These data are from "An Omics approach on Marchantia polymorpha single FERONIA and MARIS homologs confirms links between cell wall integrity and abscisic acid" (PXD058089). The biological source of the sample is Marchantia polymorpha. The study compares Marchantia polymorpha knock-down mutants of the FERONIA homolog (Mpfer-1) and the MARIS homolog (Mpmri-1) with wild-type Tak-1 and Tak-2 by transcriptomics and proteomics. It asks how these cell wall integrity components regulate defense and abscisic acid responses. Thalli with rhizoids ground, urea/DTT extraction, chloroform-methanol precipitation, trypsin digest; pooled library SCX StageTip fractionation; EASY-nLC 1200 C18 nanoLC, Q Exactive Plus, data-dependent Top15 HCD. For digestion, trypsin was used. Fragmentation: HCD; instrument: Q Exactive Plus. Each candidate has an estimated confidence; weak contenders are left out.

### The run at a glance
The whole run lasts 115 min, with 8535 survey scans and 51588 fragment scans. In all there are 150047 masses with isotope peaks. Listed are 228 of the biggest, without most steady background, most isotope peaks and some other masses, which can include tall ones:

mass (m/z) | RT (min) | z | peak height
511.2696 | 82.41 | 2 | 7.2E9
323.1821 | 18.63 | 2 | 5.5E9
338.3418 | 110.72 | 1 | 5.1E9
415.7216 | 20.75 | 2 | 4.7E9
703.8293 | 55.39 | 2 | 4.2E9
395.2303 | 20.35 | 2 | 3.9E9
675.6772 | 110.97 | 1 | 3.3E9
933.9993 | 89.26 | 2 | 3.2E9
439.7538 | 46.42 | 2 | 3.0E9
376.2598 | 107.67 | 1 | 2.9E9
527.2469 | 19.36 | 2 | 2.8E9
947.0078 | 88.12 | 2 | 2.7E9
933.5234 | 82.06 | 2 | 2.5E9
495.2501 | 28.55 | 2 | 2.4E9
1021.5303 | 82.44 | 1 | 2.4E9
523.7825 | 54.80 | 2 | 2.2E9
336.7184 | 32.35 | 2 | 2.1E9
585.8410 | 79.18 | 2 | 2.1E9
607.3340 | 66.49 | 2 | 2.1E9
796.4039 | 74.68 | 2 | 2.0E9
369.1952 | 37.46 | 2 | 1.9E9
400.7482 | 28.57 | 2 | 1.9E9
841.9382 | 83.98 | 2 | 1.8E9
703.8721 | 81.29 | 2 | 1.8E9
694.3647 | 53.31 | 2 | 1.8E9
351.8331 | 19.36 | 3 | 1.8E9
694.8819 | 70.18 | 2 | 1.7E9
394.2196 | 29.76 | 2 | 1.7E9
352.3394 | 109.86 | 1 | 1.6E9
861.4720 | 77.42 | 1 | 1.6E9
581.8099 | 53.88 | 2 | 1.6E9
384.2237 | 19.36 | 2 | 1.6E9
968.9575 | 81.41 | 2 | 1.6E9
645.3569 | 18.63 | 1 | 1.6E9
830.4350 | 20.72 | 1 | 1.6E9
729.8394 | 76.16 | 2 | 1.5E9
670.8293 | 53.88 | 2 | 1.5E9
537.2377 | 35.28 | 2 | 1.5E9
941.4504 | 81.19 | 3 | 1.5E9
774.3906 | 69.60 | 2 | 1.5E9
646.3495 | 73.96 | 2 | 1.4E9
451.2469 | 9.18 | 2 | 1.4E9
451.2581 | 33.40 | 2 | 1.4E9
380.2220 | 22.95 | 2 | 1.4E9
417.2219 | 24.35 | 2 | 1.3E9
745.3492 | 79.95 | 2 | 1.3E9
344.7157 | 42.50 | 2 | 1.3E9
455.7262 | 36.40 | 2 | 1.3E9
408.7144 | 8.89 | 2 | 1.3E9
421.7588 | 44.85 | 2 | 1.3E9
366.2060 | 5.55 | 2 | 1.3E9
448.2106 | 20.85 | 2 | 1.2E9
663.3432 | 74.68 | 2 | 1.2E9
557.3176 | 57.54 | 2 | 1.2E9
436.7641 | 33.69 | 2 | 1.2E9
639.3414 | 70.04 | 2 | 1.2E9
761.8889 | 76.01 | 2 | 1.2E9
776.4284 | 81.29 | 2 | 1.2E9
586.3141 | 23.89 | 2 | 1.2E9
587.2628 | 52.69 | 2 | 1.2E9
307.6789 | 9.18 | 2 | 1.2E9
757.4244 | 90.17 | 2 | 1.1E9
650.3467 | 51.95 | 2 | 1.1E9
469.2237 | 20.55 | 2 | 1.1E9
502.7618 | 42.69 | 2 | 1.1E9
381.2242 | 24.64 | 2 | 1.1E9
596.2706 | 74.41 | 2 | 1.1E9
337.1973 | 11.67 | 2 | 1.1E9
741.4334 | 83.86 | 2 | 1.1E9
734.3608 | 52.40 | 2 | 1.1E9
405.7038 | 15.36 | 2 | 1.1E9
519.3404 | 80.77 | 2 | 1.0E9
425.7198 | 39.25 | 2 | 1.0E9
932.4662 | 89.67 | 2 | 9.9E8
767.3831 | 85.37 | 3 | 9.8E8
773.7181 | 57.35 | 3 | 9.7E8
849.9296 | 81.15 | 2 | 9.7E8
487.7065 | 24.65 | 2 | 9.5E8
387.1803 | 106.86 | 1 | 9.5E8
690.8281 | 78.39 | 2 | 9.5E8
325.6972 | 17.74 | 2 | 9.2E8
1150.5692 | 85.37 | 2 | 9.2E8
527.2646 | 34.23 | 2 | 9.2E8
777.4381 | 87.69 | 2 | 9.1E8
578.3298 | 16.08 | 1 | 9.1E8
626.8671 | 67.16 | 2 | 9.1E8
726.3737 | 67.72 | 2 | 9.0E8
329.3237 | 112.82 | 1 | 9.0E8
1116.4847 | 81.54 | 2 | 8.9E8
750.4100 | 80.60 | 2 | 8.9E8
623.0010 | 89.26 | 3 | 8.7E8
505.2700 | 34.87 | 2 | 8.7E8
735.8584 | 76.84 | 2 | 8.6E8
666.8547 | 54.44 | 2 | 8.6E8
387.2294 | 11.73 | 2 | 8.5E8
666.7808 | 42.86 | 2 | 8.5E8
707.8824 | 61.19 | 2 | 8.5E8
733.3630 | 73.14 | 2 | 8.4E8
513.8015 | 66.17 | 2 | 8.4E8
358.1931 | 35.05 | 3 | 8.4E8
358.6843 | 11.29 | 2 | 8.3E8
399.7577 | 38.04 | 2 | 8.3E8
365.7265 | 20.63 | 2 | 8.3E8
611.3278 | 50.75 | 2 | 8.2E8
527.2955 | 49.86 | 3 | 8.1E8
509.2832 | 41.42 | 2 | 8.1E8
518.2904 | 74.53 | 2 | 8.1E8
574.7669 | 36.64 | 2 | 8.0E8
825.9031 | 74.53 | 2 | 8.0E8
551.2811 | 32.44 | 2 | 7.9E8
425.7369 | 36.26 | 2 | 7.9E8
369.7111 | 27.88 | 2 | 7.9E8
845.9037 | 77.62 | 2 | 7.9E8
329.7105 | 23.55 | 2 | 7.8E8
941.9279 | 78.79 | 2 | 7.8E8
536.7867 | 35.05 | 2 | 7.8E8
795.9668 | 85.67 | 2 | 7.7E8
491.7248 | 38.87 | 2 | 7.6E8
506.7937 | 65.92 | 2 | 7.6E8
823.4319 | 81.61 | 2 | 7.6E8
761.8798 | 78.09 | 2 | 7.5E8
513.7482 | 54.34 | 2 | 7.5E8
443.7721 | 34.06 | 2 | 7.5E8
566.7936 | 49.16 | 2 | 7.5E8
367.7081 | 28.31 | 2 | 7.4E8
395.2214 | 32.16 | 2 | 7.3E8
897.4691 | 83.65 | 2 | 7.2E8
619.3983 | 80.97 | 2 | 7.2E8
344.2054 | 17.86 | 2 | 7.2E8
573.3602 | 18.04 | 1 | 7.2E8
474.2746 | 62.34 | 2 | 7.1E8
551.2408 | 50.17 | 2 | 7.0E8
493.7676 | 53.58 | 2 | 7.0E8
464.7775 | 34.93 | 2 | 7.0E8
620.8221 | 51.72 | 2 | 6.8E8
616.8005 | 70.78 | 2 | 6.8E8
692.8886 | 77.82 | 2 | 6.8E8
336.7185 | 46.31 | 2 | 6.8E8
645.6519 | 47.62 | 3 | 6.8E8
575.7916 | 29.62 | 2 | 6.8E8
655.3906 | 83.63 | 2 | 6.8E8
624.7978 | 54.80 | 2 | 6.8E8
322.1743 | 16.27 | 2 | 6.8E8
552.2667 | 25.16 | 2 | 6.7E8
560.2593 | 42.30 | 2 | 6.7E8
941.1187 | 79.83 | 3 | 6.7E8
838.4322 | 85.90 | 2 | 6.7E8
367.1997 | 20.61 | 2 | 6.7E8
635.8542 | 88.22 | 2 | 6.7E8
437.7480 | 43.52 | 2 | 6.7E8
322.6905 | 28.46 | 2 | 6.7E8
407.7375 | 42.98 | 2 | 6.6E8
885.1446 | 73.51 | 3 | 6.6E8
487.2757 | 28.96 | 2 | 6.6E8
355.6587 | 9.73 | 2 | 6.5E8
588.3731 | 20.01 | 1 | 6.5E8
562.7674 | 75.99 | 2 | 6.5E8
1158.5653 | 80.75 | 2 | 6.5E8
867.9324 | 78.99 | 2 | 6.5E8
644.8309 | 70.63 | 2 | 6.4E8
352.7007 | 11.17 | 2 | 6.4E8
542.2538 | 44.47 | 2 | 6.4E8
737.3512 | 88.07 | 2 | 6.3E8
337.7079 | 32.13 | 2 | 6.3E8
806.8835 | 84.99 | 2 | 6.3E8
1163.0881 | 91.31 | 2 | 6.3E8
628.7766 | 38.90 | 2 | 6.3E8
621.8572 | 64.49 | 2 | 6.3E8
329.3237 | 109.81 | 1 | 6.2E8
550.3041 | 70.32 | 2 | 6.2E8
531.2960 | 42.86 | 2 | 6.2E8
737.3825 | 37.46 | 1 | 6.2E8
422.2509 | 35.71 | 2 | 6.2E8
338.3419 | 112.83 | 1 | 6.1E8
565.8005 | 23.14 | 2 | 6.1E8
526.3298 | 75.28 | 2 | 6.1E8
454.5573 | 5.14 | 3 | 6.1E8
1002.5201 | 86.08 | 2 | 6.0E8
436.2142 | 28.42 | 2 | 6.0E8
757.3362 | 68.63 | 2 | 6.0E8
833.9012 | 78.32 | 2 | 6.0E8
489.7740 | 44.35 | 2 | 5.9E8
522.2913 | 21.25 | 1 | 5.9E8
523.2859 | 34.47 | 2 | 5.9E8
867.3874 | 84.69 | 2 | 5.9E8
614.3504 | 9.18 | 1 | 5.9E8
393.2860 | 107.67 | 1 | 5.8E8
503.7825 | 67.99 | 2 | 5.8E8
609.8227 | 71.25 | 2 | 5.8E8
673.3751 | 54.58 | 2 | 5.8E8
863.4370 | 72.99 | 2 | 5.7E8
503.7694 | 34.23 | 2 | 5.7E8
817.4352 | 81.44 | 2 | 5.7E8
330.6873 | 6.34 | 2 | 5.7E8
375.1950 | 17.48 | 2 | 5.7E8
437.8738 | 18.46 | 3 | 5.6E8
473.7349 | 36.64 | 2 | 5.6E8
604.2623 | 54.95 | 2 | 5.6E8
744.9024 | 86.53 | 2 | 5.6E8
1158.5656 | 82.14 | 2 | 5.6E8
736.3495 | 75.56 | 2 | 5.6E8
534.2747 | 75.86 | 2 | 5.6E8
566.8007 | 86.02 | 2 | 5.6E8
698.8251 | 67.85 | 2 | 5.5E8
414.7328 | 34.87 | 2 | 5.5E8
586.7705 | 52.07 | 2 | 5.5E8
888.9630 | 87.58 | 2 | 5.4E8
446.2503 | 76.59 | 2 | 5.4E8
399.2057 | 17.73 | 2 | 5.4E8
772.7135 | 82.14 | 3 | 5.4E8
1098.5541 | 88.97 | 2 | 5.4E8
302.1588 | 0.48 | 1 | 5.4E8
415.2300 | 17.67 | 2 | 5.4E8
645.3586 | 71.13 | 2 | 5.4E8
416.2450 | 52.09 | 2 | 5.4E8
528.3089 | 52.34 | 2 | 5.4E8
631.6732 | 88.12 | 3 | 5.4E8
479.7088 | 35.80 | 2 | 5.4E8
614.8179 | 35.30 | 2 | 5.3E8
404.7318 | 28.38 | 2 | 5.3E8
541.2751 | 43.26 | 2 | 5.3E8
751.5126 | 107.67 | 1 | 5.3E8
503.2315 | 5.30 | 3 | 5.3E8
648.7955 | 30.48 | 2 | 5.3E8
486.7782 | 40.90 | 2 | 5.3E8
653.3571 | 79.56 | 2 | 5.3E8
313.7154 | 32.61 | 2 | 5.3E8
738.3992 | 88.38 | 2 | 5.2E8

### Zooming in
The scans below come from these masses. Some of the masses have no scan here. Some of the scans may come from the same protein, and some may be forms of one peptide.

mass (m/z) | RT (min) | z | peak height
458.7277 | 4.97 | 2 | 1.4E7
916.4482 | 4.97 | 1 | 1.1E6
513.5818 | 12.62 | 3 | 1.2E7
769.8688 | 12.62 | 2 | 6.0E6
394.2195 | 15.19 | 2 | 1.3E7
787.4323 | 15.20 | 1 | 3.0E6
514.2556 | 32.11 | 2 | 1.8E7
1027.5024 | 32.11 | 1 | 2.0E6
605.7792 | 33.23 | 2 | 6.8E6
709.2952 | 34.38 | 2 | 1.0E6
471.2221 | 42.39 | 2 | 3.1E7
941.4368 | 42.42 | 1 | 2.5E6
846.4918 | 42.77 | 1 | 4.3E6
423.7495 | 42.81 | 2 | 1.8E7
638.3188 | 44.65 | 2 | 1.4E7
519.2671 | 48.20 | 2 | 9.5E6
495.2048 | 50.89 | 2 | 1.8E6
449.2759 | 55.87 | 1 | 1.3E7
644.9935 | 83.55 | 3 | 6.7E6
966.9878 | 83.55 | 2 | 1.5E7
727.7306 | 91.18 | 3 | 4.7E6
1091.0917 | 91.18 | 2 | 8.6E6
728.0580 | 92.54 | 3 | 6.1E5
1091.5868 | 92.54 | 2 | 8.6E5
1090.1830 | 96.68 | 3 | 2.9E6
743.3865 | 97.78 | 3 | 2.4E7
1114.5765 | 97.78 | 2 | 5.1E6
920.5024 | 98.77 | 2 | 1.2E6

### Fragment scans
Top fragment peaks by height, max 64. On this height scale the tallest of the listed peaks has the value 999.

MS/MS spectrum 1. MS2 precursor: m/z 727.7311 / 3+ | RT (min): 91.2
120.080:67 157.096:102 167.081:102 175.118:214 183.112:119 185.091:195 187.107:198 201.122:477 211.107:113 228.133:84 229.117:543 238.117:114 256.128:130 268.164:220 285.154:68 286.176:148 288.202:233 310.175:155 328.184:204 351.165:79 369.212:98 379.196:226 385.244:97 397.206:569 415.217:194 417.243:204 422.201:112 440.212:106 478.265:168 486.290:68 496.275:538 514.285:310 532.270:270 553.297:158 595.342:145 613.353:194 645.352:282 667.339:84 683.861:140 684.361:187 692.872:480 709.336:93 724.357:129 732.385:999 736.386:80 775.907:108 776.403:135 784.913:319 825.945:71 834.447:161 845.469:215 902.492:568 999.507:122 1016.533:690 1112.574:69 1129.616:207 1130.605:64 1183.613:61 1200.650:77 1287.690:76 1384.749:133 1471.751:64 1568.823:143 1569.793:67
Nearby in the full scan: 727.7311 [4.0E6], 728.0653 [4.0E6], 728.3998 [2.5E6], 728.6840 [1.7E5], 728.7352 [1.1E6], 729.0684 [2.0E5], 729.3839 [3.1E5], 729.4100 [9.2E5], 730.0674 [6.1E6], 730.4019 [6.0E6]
Annotated peaks: 157.10 PS-CO internal; 167.08 PS-H2O internal; 175.12 y1; 185.09 PS internal; 187.11 VS internal; 201.12 a2; 211.11 b2-H2O; 228.13 LN internal; 229.12 b2; 238.12 PSA-H2O internal; 256.13 PSA internal; 268.16 VVS-H2O internal; 285.15 LNG internal; 286.18 VVS internal; 288.20 y2; 310.18 b3-H2O; 328.18 b3; 369.21 PSAL internal; 385.24 VVSV internal; 397.21 b4-H2O; 415.22 b4; 417.24 y3; 440.21 PSPSA internal; 486.29 a5; 496.28 b5-H2O; 514.29 b5; 532.27 y4; 553.30 PSPSAL internal; 595.34 b6-H2O; 613.35 b6; 645.35 y5; 683.86 y13-H2O²⁺; 684.36 y13-NH3²⁺; 692.87 y13²⁺; 732.39 y6; 736.39 y14²⁺; 775.91 y15-H2O²⁺; 776.40 y15-NH3²⁺; 784.91 y15²⁺; 834.45 y16²⁺; 845.47 y7; 902.49 y8; 999.51 y9-NH3; 1016.53 y9; 1129.62 y10; 1200.65 y11; 1287.69 y12; 1568.82 y15
Leading candidate: EVVSVVPSPSALNGLSLDEIR
Confidence: 99%
Protein: Kinesin motor domain-containing protein (AXG93_3242s1210, A0A176WHD9)

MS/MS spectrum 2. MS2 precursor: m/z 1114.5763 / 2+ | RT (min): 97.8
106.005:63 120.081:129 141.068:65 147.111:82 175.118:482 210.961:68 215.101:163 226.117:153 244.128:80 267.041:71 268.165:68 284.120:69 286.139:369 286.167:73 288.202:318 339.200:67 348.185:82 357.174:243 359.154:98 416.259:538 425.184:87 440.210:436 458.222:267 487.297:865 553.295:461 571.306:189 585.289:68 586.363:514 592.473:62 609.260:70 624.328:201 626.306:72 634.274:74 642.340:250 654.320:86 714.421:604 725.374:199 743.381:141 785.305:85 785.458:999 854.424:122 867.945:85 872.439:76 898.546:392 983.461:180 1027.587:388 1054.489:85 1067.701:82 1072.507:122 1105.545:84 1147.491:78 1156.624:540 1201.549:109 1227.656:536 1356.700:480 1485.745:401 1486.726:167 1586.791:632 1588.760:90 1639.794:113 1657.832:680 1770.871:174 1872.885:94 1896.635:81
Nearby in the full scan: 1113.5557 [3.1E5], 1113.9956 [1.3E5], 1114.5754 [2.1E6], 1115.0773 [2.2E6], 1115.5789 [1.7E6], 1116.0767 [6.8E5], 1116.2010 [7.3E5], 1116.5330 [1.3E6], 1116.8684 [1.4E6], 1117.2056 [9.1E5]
Annotated peaks: 175.12 y1; 215.10 b2; 226.12 AAT-H2O internal; 244.13 AAT internal; 286.14 b3; 288.20 y2; 357.17 b4; 416.26 y3; 440.21 b5-H2O; 458.22 b5; 487.30 y4; 553.30 b6-H2O; 571.31 b6; 586.36 y5; 624.33 b7-H2O; 642.34 b7; 714.42 y6; 725.37 b8-H2O; 743.38 b8; 785.46 y7; 854.42 b9-H2O; 872.44 b9; 898.55 y8; 983.46 b10-H2O; 1027.59 y9; 1054.49 b11-H2O; 1072.51 b11; 1156.62 y10; 1201.55 b12; 1227.66 y11; 1356.70 y12; 1485.75 y13; 1586.79 y14; 1657.83 y15
Leading candidate: DVAATLATEEAEEIAQVAQLR
Confidence: 99%
Protein: Kinesin motor domain-containing protein (AXG93_3242s1210, A0A176WHD9)

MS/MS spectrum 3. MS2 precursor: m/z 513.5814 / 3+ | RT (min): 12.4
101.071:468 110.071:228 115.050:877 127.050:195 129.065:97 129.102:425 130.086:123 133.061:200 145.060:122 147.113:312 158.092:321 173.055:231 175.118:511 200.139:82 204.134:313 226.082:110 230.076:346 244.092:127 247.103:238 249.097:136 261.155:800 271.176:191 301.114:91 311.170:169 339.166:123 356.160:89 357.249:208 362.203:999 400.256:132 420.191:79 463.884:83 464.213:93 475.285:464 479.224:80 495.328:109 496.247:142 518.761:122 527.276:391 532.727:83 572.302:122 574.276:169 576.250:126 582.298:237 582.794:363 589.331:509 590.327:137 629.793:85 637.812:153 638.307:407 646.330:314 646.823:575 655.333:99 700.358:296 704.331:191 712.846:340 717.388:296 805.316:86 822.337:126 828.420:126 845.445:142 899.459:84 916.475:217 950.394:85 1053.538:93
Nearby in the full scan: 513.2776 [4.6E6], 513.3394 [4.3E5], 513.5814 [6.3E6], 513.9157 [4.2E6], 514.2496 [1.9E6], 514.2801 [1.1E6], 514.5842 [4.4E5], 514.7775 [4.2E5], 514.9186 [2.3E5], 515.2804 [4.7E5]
Annotated peaks: 101.07 imm Q; 110.07 imm H; 115.05 b2; 129.10 y1-H2O; 130.09 y1-NH3; 145.06 GD-CO internal; 147.11 y1; 173.06 GD internal; 204.13 y2; 230.08 b3; 244.09 DQ internal; 261.16 y3; 301.11 GDQ internal; 362.20 y4; 475.29 y5; 518.76 y10-NH3²⁺; 527.28 y10²⁺; 532.73 b10²⁺; 572.30 y6-NH3; 582.30 y11-H2O²⁺; 582.79 y11-NH3²⁺; 589.33 y6; 646.33 y12-H2O²⁺; 646.82 y12-NH3²⁺; 655.33 y12²⁺; 700.36 y7-NH3; 704.33 y13-NH3²⁺; 712.85 y13²⁺; 717.39 y7; 805.32 b8-NH3; 822.34 b8; 828.42 y8-NH3; 845.45 y8; 899.46 y9-NH3; 916.48 y9; 950.39 b9; 1053.54 y10
Leading candidate: GGDQQHAQQNLTGGK
Confidence: 99%
Protein: Kinesin motor domain-containing protein (AXG93_3242s1210, A0A176WHD9)

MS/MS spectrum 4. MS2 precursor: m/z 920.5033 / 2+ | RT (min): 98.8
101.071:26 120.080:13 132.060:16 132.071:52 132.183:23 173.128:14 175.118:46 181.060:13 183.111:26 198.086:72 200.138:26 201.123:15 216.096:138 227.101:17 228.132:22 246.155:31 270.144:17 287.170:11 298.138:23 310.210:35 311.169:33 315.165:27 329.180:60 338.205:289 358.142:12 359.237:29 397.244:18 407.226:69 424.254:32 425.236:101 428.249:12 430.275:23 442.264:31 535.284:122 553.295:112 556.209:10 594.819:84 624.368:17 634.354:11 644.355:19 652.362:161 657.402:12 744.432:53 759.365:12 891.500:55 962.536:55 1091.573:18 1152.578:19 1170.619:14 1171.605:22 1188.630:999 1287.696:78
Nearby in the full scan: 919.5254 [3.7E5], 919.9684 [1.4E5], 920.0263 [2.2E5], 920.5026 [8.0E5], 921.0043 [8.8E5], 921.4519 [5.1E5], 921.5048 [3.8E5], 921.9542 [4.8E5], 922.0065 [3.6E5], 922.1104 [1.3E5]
Annotated peaks: 101.07 imm Q; 120.08 imm F; 173.13 LS-CO internal; 175.12 y1; 183.11 LS-H2O internal; 198.09 SQ-H2O internal; 200.14 QV-CO internal; 201.12 LS internal; 216.10 SQ internal; 227.10 PE internal; 228.13 QV internal; 246.16 y2; 298.14 PEA internal; 310.21 a3; 311.17 LSQ-H2O internal; 315.17 SQV internal; 329.18 LSQ internal; 338.21 b3; 359.24 y3; 397.24 a4; 407.23 b4-H2O; 425.24 b4; 428.25 LSQV internal; 430.28 y4; 442.26 ILSQ internal; 535.28 b5-H2O; 553.30 b5; 594.82 y11²⁺; 624.37 a6; 634.35 b6-H2O; 644.36 y12²⁺; 652.36 b6; 657.40 y6; 744.43 y7; 891.50 y8; 962.54 y9; 1091.57 y10; 1170.62 y11-H2O; 1171.61 y11-NH3; 1188.63 y11; 1287.70 y12
Leading candidate: [Gln->pyro-Glu]-QILSQVPEAFSNLALAR
Confidence: 99%
Protein: Kinesin motor domain-containing protein (AXG93_3242s1210, A0A176WHD9)

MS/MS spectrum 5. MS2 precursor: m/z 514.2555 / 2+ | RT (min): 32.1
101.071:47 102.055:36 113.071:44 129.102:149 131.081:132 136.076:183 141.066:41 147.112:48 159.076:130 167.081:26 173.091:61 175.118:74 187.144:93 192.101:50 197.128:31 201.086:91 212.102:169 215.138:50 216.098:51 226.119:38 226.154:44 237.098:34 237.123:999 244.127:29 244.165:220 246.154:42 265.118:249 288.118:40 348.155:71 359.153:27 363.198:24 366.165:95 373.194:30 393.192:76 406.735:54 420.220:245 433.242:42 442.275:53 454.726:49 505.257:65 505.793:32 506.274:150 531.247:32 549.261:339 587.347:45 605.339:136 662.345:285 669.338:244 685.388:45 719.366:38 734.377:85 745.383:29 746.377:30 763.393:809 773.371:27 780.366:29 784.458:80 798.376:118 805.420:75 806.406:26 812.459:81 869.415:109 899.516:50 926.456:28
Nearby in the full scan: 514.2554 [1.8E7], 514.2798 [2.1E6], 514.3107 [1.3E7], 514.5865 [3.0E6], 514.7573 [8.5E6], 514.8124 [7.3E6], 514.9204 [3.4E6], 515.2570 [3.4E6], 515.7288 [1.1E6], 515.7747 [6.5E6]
Annotated peaks: 102.06 imm E; 131.08 GT-CO internal; 136.08 imm Y; 141.07 GT-H2O internal; 159.08 GT internal; 175.12 y1; 187.14 TL-CO internal; 197.13 TL-H2O internal; 215.14 TL internal; 237.12 a2; 265.12 b2; 288.12 EGT internal; 348.16 b3-H2O; 363.20 y3; 366.17 b3; 373.19 y7-H2O²⁺; 420.22 y4; 454.73 y8-H2O²⁺; 531.25 y5-H2O; 549.26 y5; 662.35 y6; 745.38 y7-H2O; 763.39 y7; 926.46 y8
Leading candidate: TYTLEGTSR
Confidence: 99%
Protein: Kinesin motor domain-containing protein (AXG93_3242s1210, A0A176WHD9)

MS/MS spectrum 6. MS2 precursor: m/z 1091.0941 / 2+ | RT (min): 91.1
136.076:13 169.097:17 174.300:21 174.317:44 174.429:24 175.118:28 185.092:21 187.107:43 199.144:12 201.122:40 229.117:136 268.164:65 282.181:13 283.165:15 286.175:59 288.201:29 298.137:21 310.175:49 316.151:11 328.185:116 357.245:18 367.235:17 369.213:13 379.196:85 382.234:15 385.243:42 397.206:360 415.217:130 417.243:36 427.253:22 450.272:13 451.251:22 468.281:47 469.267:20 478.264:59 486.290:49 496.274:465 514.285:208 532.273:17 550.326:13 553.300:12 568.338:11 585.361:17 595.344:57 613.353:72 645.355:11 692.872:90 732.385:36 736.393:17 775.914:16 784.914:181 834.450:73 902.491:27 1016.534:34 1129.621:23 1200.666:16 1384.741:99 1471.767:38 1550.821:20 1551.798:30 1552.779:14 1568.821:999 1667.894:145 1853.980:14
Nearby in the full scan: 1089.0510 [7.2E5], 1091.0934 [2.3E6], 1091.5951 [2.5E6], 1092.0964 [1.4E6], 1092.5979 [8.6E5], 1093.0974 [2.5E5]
The same neutral mass as scan 1, at another charge and at about the same time. Recurring here: scan 1's y8, y9, y10, y13²⁺, y14²⁺, y15, y15²⁺ and y16²⁺.
Annotated peaks: 169.10 VS-H2O internal; 175.12 y1; 185.09 PS internal; 187.11 VS internal; 199.14 VV internal; 201.12 a2; 229.12 b2; 268.16 VVS-H2O internal; 286.18 VVS internal; 288.20 y2; 298.14 SLD-H2O internal; 310.18 b3-H2O; 316.15 SLD internal; 328.19 b3; 369.21 PSAL internal; 385.24 VVSV internal; 397.21 b4-H2O; 415.22 b4; 417.24 y3; 486.29 a5; 496.27 b5-H2O; 514.29 b5; 532.27 y4; 585.36 a6; 595.34 b6-H2O; 613.35 b6; 645.36 y5; 692.87 y13²⁺; 732.39 y6; 736.39 y14²⁺; 775.91 y15-H2O²⁺; 784.91 y15²⁺; 834.45 y16²⁺; 902.49 y8; 1016.53 y9; 1129.62 y10; 1384.74 y13; 1471.77 y14; 1550.82 y15-H2O; 1551.80 y15-NH3; 1568.82 y15; 1667.89 y16; 1853.98 y18
Leading candidate: EVVSVVPSPSALNGLSLDEIR
Confidence: 99%
Protein: Kinesin motor domain-containing protein (AXG93_3242s1210, A0A176WHD9)

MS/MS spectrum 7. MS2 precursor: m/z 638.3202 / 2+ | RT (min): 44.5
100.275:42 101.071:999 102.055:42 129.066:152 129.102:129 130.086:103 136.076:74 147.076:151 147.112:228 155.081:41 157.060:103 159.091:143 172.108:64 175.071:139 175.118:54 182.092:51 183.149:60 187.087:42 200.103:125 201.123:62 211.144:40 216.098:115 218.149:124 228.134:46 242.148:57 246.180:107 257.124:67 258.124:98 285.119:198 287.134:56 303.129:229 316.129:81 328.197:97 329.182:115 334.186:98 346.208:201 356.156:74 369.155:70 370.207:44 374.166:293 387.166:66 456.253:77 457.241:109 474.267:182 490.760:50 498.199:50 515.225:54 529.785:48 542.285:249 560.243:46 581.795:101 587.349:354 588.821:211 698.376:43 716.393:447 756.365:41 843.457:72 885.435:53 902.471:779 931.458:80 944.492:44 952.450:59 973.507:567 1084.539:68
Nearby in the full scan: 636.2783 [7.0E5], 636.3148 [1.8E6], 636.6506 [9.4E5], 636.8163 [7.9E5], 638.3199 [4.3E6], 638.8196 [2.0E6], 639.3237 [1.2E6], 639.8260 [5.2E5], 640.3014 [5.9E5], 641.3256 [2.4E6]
Annotated peaks: 101.07 imm Q; 102.06 imm E; 129.10 y1-H2O; 130.09 y1-NH3; 147.08 a2; 147.11 y1; 157.06 b2-H2O; 159.09 imm W; 172.11 QA-CO internal; 175.07 b2; 200.10 QA internal; 201.12 y2-NH3; 216.10 SQ internal; 218.15 y2; 242.15 LQ internal; 257.12 QQ internal; 258.12 AW internal; 285.12 b3-H2O; 287.13 SQA internal; 303.13 b3; 316.13 WE internal; 328.20 y3-H2O; 329.18 y3-NH3; 346.21 y3; 356.16 b4-H2O; 369.16 AWE-H2O internal; 370.21 LQQ internal; 374.17 b4; 387.17 AWE internal; 456.25 y4-H2O; 457.24 y4-NH3; 474.27 y4; 515.23 QAWE internal; 542.29 y9-H2O²⁺; 560.24 b5; 587.35 y5; 698.38 y6-H2O; 716.39 y6; 902.47 y7; 973.51 y8; 1084.54 y9-NH3
Leading candidate: SSQAWELQQAK
Confidence: 99%
Protein: Kinesin motor domain-containing protein (AXG93_3242s1210, A0A176WHD9)

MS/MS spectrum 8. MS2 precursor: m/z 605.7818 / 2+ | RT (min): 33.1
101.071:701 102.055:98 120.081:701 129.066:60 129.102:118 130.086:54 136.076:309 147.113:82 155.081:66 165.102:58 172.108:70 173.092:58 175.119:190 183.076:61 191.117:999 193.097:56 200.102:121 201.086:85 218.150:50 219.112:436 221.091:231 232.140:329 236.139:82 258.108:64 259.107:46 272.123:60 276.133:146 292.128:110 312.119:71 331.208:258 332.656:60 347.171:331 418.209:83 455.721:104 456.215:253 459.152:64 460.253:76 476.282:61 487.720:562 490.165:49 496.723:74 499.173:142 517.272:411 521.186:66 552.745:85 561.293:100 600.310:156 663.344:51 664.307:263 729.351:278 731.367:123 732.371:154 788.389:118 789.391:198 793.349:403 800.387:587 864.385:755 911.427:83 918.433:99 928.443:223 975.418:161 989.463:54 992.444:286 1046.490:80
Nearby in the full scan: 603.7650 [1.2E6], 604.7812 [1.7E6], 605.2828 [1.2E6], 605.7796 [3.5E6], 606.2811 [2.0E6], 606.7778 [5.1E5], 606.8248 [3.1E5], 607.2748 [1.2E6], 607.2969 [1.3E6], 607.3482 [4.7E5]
Annotated peaks: 101.07 imm Q; 102.06 imm E; 120.08 imm F; 172.11 QA-CO internal; 173.09 AE-CO internal; 175.12 y1; 183.08 AE-H2O internal; 191.12 a2; 200.10 QA internal; 201.09 AE internal; 219.11 b2; 232.14 y2; 276.13 FQ internal; 331.21 y3; 332.66 y6²⁺; 347.17 b3; 418.21 b4; 460.25 y4; 487.72 y9-H2O²⁺; 496.72 y9²⁺; 517.27 y5; 600.31 y6-CH4SO; 664.31 y6; 729.35 y7-CH4SO; 793.35 y7; 800.39 y8-CH4SO; 864.39 y8; 928.44 y9-CH4SO; 975.42 y9-NH3; 992.44 y9
Leading candidate: AFQAEM[Oxidation]GEVGR
Confidence: 99%
Protein: Kinesin motor domain-containing protein (AXG93_3242s1210, A0A176WHD9)

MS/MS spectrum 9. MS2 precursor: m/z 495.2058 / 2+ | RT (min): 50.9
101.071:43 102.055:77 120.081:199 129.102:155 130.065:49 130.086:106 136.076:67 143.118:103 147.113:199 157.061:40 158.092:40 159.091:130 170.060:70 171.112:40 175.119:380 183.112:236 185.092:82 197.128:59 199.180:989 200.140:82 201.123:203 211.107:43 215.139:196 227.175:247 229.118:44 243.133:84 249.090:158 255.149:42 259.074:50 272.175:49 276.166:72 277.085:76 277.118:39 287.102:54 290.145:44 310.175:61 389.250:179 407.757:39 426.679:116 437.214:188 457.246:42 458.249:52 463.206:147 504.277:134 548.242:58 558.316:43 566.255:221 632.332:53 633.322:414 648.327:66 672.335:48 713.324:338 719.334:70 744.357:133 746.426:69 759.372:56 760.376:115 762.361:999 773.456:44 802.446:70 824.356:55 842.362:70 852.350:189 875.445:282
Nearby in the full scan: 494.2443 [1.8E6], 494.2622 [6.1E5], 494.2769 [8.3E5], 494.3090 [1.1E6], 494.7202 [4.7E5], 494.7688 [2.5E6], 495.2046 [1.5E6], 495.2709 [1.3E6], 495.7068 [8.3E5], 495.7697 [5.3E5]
Annotated peaks: 102.06 imm E; 120.08 imm F; 158.09 y1-NH3; 175.12 y1; 249.09 a2; 259.07 b2-H2O; 277.09 b2; 290.15 y2; 437.21 y3; 463.21 prec-CH4SO²⁺; 548.24 y4-H2O; 566.26 y4; 713.32 y5; 824.36 y6-H2O; 842.36 y6
Leading candidate: M[Oxidation]EFEFDR
Confidence: 99%
Protein: Kinesin motor domain-containing protein (AXG93_3242s1210, A0A176WHD9)

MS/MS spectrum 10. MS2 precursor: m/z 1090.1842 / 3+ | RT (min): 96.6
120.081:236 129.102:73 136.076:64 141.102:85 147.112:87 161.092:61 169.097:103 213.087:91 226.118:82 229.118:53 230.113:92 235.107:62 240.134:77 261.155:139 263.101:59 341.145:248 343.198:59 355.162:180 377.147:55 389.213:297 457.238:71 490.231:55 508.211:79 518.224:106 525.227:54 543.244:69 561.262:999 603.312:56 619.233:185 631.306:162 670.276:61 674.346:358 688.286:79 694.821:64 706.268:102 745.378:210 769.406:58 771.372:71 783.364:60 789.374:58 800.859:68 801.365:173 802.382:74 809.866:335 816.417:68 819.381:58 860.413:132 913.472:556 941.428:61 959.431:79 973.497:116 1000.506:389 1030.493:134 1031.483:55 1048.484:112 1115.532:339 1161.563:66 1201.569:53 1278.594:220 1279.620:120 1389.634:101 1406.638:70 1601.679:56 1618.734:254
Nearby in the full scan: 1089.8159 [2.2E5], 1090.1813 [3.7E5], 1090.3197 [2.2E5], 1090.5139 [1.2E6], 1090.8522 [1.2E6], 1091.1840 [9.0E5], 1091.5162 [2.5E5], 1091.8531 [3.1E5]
Annotated peaks: 120.08 imm F; 129.10 y1-H2O; 136.08 imm Y; 141.10 PA-CO internal; 147.11 y1; 161.09 a2; 169.10 PA internal; 213.09 PD internal; 226.12 PAG internal; 229.12 LD internal; 230.11 SAA internal; 235.11 DF-CO internal; 240.13 PAA internal; 261.16 y2; 263.10 DF internal; 341.15 PDQ internal; 343.20 LSAA internal; 355.16 PAGE internal; 377.15 DFN internal; 389.21 y4; 457.24 y10²⁺; 490.23 LDFN internal; 518.22 PAGEY internal; 525.23 b6-H2O; 543.24 b6; 561.26 y6; 619.23 PDQYD internal; 631.31 PAGEYL internal; 674.35 y7; 688.29 b7-H2O; 694.82 y14-H2O²⁺; 706.27 PDQYDS internal; 745.38 y8; 800.86 y16-H2O²⁺; 801.37 b8-H2O; 809.87 y16²⁺; 816.42 y9; 819.38 b8; 913.47 y10; 959.43 b10-H2O; 1000.51 y11; 1030.49 b11-H2O; 1048.48 b11; 1115.53 y12; 1161.56 b12; 1278.59 y13; 1389.63 y14-NH3; 1406.64 y14; 1601.68 y16-NH3; 1618.73 y16
Leading candidate: STPAGEYLSAALLDFNPDQYDSPAAIGDGANK
Confidence: 99%
Protein: Kinesin motor domain-containing protein (AXG93_3242s1210, A0A176WHD9)

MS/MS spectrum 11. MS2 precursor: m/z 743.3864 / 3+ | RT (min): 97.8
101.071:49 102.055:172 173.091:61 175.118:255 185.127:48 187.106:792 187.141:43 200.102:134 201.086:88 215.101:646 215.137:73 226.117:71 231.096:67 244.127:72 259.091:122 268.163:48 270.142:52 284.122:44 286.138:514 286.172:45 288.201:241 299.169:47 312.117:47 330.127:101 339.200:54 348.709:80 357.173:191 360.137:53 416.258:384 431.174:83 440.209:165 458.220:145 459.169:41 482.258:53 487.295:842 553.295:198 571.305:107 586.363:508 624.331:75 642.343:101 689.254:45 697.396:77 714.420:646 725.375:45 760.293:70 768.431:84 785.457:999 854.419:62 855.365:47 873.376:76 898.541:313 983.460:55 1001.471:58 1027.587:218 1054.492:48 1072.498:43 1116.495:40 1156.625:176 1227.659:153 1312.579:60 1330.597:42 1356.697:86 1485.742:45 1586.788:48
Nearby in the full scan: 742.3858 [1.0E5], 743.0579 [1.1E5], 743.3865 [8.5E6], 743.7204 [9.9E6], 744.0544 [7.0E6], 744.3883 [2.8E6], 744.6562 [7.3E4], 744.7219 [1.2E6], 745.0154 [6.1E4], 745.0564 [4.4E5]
The same neutral mass as scan 2, at another charge and at about the same time. The peaks in common include that scan's y7, y8, y9, y10, y11, y12, y13 and y14.
Annotated peaks: 101.07 imm Q; 102.06 imm E; 173.09 AT internal; 175.12 y1; 185.13 LA internal; 187.11 a2; 187.14 TL-CO internal; 200.10 AQ internal; 201.09 EA internal; 215.10 b2; 215.14 TL internal; 226.12 AAT-H2O internal; 231.10 TE internal; 244.13 AAT internal; 259.09 EE internal; 268.16 ATL-H2O internal; 286.14 b3; 286.17 ATL internal; 288.20 y2; 299.17 AQV internal; 312.12 EEA-H2O internal; 330.13 EEA internal; 357.17 b4; 360.14 TEE internal; 416.26 y3; 431.17 ATEE internal; 440.21 b5-H2O; 458.22 b5; 459.17 EEAE internal; 487.30 y4; 553.30 b6-H2O; 571.31 b6; 586.36 y5; 624.33 b7-H2O; 642.34 b7; 697.40 y6-NH3; 714.42 y6; 725.38 b8-H2O; 768.43 y7-NH3; 785.46 y7; 854.42 b9-H2O; 898.54 y8; 983.46 b10-H2O; 1001.47 b10; 1027.59 y9; 1054.49 b11-H2O; 1156.63 y10; 1227.66 y11; 1312.58 b13-H2O; 1330.60 b13; 1356.70 y12; 1485.74 y13; 1586.79 y14
Leading candidate: DVAATLATEEAEEIAQVAQLR
Confidence: 99%
Protein: Kinesin motor domain-containing protein (AXG93_3242s1210, A0A176WHD9)

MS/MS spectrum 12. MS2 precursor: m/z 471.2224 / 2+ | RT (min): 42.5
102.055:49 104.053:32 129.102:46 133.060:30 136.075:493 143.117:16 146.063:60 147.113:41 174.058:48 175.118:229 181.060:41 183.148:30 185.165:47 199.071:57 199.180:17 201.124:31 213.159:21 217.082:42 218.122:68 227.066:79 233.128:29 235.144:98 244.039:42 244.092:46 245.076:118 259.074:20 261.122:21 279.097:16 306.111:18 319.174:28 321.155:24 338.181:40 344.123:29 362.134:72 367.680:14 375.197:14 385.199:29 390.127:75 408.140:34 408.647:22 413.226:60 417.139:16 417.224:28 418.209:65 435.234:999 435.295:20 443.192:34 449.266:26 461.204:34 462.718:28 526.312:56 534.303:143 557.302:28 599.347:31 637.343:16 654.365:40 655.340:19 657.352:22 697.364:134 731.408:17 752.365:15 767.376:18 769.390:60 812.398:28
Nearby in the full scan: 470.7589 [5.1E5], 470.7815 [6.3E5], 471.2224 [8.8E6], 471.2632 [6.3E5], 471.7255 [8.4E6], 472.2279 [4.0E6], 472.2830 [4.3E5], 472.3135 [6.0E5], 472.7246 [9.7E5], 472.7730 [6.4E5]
Annotated peaks: 102.06 a1; 136.08 imm Y; 175.12 y1; 217.08 a2; 227.07 b2-H2O; 233.13 PY-CO internal; 245.08 b2; 261.12 PY internal; 279.10 DY internal; 321.16 y2-NH3; 338.18 y2; 390.13 b3-H2O; 408.14 b3; 417.22 y3-H2O; 418.21 y3-NH3; 435.23 y3; 534.30 y4; 697.36 y5; 812.40 y6
Leading candidate: EDYVPYR
Confidence: 99%
Protein: Kinesin motor domain-containing protein (AXG93_3242s1210, A0A176WHD9)

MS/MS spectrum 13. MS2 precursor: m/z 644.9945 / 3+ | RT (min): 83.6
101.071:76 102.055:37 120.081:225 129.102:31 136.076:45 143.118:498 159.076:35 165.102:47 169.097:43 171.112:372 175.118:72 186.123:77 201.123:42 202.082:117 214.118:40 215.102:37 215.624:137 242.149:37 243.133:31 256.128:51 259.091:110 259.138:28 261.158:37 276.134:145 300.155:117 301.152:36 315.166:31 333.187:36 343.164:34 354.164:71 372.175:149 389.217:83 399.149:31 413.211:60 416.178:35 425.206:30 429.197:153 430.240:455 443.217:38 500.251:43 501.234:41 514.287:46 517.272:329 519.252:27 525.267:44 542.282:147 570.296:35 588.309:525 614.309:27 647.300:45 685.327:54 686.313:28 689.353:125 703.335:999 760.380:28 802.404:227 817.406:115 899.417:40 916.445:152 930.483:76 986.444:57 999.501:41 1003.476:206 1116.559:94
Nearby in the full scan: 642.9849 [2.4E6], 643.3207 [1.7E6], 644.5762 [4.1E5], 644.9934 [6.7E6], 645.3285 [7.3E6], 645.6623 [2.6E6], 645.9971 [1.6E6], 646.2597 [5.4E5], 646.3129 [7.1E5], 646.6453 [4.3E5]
Annotated peaks: 101.07 imm Q; 102.06 imm E; 120.08 imm F; 143.12 a2; 159.08 AS internal; 169.10 PA internal; 171.11 b2; 175.12 y1; 186.12 NV-CO internal; 201.12 LS internal; 202.08 SN internal; 214.12 NV internal; 215.10 VD internal; 215.62 y4²⁺; 242.15 QL internal; 243.13 EL internal; 256.13 ASP internal; 259.09 EE internal; 259.14 y5²⁺; 261.16 LF internal; 276.13 FQ internal; 300.16 b3; 301.15 SNV internal; 315.17 LSN internal; 333.19 y3; 343.16 y7-H2O²⁺; 354.16 EEL-H2O internal; 372.18 EEL internal; 389.22 LFQ internal; 413.21 y4-NH3; 416.18 SNVD internal; 429.20 b4; 430.24 y4; 514.29 a5; 517.27 y5; 542.28 b5; 570.30 y6-H2O; 588.31 y6; 685.33 y7-H2O; 686.31 y7-NH3; 689.35 b6; 703.34 y7; 802.40 y8; 817.41 b7; 899.42 y9-NH3; 916.45 y9; 930.48 b8; 986.44 y10-NH3; 1003.48 y10; 1116.56 y11
Leading candidate: AVEELFQLSNVDASPASR
Confidence: 99%
Protein: Kinesin motor domain-containing protein (AXG93_3242s1210, A0A176WHD9)

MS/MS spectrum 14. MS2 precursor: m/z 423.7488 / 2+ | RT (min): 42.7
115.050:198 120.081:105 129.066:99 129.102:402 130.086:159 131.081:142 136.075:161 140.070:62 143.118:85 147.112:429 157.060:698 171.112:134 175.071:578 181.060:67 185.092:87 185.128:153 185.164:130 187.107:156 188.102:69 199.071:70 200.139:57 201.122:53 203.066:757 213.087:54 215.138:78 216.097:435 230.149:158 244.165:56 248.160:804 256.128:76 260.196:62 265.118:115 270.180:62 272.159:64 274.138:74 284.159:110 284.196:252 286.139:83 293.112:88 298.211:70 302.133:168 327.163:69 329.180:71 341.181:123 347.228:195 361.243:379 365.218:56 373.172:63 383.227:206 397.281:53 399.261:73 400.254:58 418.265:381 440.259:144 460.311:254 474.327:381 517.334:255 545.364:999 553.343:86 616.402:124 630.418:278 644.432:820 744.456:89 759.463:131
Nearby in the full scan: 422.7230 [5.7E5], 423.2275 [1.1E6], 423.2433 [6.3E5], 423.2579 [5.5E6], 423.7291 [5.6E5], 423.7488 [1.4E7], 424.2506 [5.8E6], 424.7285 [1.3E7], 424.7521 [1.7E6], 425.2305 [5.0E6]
Annotated peaks: 129.10 y1-H2O; 130.09 y1-NH3; 143.12 VA-CO internal; 147.11 y1; 171.11 VA internal; 175.07 a2; 185.13 AL internal; 203.07 b2; 215.14 LT internal; 230.15 y2-H2O; 248.16 y2; 274.14 a3; 284.20 VAL internal; 286.14 DVA internal; 298.21 ALL internal; 302.13 b3; 361.24 y3; 373.17 b4; 397.28 VALL internal; 399.26 ALLT internal; 474.33 y4; 545.36 y5; 644.43 y6; 759.46 y7
Leading candidate: SDVALLTK
Confidence: 99%
Protein: Kinesin motor domain-containing protein (AXG93_3242s1210, A0A176WHD9)

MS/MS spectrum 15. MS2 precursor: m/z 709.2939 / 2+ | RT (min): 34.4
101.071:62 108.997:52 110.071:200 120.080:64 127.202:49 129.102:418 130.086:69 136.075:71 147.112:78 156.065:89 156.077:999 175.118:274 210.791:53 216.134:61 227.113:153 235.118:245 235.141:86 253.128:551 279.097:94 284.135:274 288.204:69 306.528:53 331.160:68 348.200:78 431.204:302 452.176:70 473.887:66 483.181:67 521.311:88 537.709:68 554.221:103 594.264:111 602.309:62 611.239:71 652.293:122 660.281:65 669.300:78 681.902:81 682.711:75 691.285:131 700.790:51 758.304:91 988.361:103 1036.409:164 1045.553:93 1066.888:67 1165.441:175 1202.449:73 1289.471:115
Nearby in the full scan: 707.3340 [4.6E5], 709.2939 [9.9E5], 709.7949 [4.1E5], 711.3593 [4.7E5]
Annotated peaks: 110.07 imm H; 120.08 imm F; 156.08 y1; 216.13 b2; 235.12 y2-H2O; 253.13 y2; 331.16 b3; 554.22 y5; 611.24 y6; 660.28 b6; 700.79 prec-NH3²⁺; 758.30 y7; 988.36 y9; 1036.41 b10; 1202.45 y11; 1289.47 y12
Leading candidate: KSDVDDFGGDEPH
Confidence: 99%
Protein: Kinesin motor domain-containing protein (AXG93_3242s1210, A0A176WHD9)

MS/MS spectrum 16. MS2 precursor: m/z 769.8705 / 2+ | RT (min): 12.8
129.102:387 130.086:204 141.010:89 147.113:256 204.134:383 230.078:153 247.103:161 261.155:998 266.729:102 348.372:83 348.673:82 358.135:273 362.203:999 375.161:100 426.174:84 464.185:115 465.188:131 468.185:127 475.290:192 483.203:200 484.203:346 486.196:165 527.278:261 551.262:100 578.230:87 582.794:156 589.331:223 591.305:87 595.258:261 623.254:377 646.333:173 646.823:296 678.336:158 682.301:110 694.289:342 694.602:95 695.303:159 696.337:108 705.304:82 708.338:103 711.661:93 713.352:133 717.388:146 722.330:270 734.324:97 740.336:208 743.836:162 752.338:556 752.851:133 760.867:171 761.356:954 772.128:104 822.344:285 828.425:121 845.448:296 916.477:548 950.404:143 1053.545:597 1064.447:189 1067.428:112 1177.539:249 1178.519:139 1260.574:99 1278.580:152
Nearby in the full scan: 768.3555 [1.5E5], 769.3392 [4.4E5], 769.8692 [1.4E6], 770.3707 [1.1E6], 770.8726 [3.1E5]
The same neutral mass as scan 3, at another charge and at about the same time. The peaks in common include scan 3's y4, y5, y6, y7, y8, y9, y10 and y10²⁺.
Annotated peaks: 129.10 y1-H2O; 130.09 y1-NH3; 147.11 y1; 204.13 y2; 230.08 b3; 261.16 y3; 358.14 b4; 362.20 y4; 468.19 b5-H2O; 475.29 y5; 486.20 b5; 527.28 y10²⁺; 582.79 y11-NH3²⁺; 589.33 y6; 591.31 y11²⁺; 595.26 a6; 623.25 b6; 646.33 y12-H2O²⁺; 646.82 y12-NH3²⁺; 694.29 b7; 717.39 y7; 760.87 prec-H2O²⁺; 761.36 prec-NH3²⁺; 822.34 b8; 828.43 y8-NH3; 845.45 y8; 916.48 y9; 950.40 b9; 1053.55 y10; 1064.45 b10; 1177.54 b11; 1260.57 b12-H2O; 1278.58 b12
Leading candidate: GGDQQHAQQNLTGGK
Confidence: 99%
Protein: Kinesin motor domain-containing protein (AXG93_3242s1210, A0A176WHD9)

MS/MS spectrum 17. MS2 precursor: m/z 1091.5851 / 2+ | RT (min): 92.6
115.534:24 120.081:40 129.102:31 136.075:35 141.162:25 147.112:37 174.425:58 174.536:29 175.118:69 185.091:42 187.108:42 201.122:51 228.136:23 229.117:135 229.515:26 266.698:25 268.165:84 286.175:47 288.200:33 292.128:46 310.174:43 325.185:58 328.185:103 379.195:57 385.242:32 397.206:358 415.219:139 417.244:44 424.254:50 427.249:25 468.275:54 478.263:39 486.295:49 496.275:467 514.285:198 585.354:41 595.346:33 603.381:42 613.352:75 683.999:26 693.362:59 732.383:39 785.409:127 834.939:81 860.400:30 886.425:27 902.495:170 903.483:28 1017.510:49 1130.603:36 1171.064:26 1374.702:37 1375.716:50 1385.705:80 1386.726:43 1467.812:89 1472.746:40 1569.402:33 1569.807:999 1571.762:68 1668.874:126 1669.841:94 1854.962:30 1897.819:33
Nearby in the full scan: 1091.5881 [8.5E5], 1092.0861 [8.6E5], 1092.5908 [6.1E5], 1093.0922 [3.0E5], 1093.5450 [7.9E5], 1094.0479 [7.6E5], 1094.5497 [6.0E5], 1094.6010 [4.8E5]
Against scan 6, this peptide measures about 0.98 Da heavier. Recurring here: scan 6's b4, b5, b6, y1, y2, y3, y6 and y8. Moved by the same mass, divided by the ion's charge: scan 6's y9 to 1017.51, y10 to 1130.60, y13 to 1385.71, y13²⁺ to 693.36, y14 to 1472.75.
Annotated peaks: 175.12 y1; 185.09 PS internal; 187.11 VS internal; 201.12 a2; 229.12 b2; 268.17 VVS-H2O internal; 286.18 VVS internal; 288.20 y2; 310.17 b3-H2O; 328.19 b3; 385.24 VVSV internal; 397.21 b4-H2O; 415.22 b4; 417.24 y3; 496.28 b5-H2O; 514.29 b5; 585.35 a6; 595.35 b6-H2O; 613.35 b6; 693.36 y13²⁺; 732.38 y6; 785.41 y15²⁺; 834.94 y16²⁺; 902.50 y8; 1017.51 y9; 1130.60 y10; 1385.71 y13; 1472.75 y14; 1569.81 y15; 1668.87 y16; 1854.96 y18
Leading candidate: EVVSVVPSPSALN[Deamidated]GLSLDEIR
Confidence: 99%
Protein: Kinesin motor domain-containing protein (AXG93_3242s1210, A0A176WHD9)

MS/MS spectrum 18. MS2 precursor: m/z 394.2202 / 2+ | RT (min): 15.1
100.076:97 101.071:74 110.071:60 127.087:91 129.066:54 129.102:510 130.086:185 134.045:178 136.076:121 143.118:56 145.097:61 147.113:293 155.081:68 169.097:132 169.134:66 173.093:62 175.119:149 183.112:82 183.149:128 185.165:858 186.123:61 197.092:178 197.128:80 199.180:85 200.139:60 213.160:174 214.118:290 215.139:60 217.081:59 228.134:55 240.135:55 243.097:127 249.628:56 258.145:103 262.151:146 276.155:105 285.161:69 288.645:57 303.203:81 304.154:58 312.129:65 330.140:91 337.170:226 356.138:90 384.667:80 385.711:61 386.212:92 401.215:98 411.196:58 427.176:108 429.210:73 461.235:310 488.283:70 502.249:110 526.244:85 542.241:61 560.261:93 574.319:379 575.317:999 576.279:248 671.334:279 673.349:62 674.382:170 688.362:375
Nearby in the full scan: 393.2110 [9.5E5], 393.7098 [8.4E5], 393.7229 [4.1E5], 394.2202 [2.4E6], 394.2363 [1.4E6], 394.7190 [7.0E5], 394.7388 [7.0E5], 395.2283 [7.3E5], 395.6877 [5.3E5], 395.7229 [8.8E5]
Annotated peaks: 101.07 imm Q; 129.10 y1-H2O; 130.09 y1-NH3; 147.11 y1; 186.12 a2; 197.09 b2-NH3; 214.12 b2; 258.15 y2-H2O; 276.16 y2; 461.24 y4; 574.32 y5; 671.33 y6-NH3; 688.36 y6
Leading candidate: VNLGQEK
Confidence: 95%
Protein: Kinesin motor domain-containing protein (AXG93_3242s1210, A0A176WHD9)

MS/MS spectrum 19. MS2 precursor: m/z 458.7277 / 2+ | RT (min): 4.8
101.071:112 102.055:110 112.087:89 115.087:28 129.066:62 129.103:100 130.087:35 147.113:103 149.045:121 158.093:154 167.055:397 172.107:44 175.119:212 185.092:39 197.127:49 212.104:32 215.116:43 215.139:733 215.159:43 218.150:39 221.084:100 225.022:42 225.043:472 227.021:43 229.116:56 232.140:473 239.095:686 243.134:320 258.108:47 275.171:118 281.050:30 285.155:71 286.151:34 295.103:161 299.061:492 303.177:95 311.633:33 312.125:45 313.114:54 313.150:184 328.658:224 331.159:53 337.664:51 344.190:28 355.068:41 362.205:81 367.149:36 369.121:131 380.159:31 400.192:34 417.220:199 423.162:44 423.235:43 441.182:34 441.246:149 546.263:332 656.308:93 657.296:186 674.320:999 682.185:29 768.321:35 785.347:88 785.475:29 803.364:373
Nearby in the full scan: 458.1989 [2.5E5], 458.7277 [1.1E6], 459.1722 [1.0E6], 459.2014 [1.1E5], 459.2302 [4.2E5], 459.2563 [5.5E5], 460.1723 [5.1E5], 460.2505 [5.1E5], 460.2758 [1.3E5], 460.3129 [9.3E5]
Annotated peaks: 101.07 imm Q; 102.06 imm E; 112.09 imm R-NH3; 158.09 y1-NH3; 175.12 y1; 215.14 a2; 243.13 b2; 258.11 EQ internal; 286.15 y2-NH3; 303.18 y2; 328.66 y5-H2O²⁺; 337.66 y5²⁺; 400.19 y3-NH3; 417.22 y3; 546.26 y4; 656.31 y5-H2O; 657.30 y5-NH3; 674.32 y5; 785.35 y6-H2O; 803.36 y6
Leading candidate: LEQENQR
Confidence: 99%
Protein: Kinesin motor domain-containing protein (AXG93_3242s1210, A0A176WHD9)

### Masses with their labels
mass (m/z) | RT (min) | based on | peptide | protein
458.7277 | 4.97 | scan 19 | LEQENQR | Kinesin motor domain-containing protein (A0A176WHD9)
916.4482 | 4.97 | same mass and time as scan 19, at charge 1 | LEQENQR | Kinesin motor domain-containing protein (A0A176WHD9)
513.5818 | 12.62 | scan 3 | GGDQQHAQQNLTGGK | Kinesin motor domain-containing protein (A0A176WHD9)
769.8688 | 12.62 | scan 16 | GGDQQHAQQNLTGGK | Kinesin motor domain-containing protein (A0A176WHD9)
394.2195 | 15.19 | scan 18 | VNLGQEK | Kinesin motor domain-containing protein (A0A176WHD9)
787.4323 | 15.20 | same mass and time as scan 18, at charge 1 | VNLGQEK | Kinesin motor domain-containing protein (A0A176WHD9)
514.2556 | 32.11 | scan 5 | TYTLEGTSR | Kinesin motor domain-containing protein (A0A176WHD9)
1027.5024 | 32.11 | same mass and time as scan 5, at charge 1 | TYTLEGTSR | Kinesin motor domain-containing protein (A0A176WHD9)
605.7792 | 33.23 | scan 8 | AFQAEM[Oxidation]GEVGR | Kinesin motor domain-containing protein (A0A176WHD9)
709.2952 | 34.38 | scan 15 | KSDVDDFGGDEPH | Kinesin motor domain-containing protein (A0A176WHD9)
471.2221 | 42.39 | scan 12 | EDYVPYR | Kinesin motor domain-containing protein (A0A176WHD9)
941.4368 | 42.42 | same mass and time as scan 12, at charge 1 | EDYVPYR | Kinesin motor domain-containing protein (A0A176WHD9)
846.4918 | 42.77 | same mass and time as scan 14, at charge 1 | SDVALLTK | Kinesin motor domain-containing protein (A0A176WHD9)
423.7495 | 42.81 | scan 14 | SDVALLTK | Kinesin motor domain-containing protein (A0A176WHD9)
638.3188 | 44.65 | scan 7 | SSQAWELQQAK | Kinesin motor domain-containing protein (A0A176WHD9)
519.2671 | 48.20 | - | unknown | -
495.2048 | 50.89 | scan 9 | M[Oxidation]EFEFDR | Kinesin motor domain-containing protein (A0A176WHD9)
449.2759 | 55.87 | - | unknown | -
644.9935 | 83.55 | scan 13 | AVEELFQLSNVDASPASR | Kinesin motor domain-containing protein (A0A176WHD9)
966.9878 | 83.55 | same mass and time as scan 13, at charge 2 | AVEELFQLSNVDASPASR | Kinesin motor domain-containing protein (A0A176WHD9)
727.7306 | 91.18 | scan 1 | EVVSVVPSPSALNGLSLDEIR | Kinesin motor domain-containing protein (A0A176WHD9)
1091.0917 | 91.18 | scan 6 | EVVSVVPSPSALNGLSLDEIR | Kinesin motor domain-containing protein (A0A176WHD9)
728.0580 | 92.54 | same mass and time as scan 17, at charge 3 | EVVSVVPSPSALN[Deamidated]GLSLDEIR | Kinesin motor domain-containing protein (A0A176WHD9)
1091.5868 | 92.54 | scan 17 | EVVSVVPSPSALN[Deamidated]GLSLDEIR | Kinesin motor domain-containing protein (A0A176WHD9)
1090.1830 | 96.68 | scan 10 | STPAGEYLSAALLDFNPDQYDSPAAIGDGANK | Kinesin motor domain-containing protein (A0A176WHD9)
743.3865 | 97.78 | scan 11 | DVAATLATEEAEEIAQVAQLR | Kinesin motor domain-containing protein (A0A176WHD9)
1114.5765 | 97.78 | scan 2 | DVAATLATEEAEEIAQVAQLR | Kinesin motor domain-containing protein (A0A176WHD9)
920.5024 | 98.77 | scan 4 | [Gln->pyro-Glu]-QILSQVPEAFSNLALAR | Kinesin motor domain-containing protein (A0A176WHD9)

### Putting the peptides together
- Scans 1, 2, 3, 4, 5, 6, 7, 8, 9, 10, 11, 12, 13, 14, 15, 16, 17, 18 and 19: 15 peptides of Kinesin motor domain-containing protein (AXG93_3242s1210, A0A176WHD9). These scans cover residues 211-217, 258-266, 274-291, 319-329, 423-429, 500-506, 544-554, 663-694, 816-822, 835-849, 953-973, 992-999, 1165-1202 and 1259-1271 of its 1271 residues.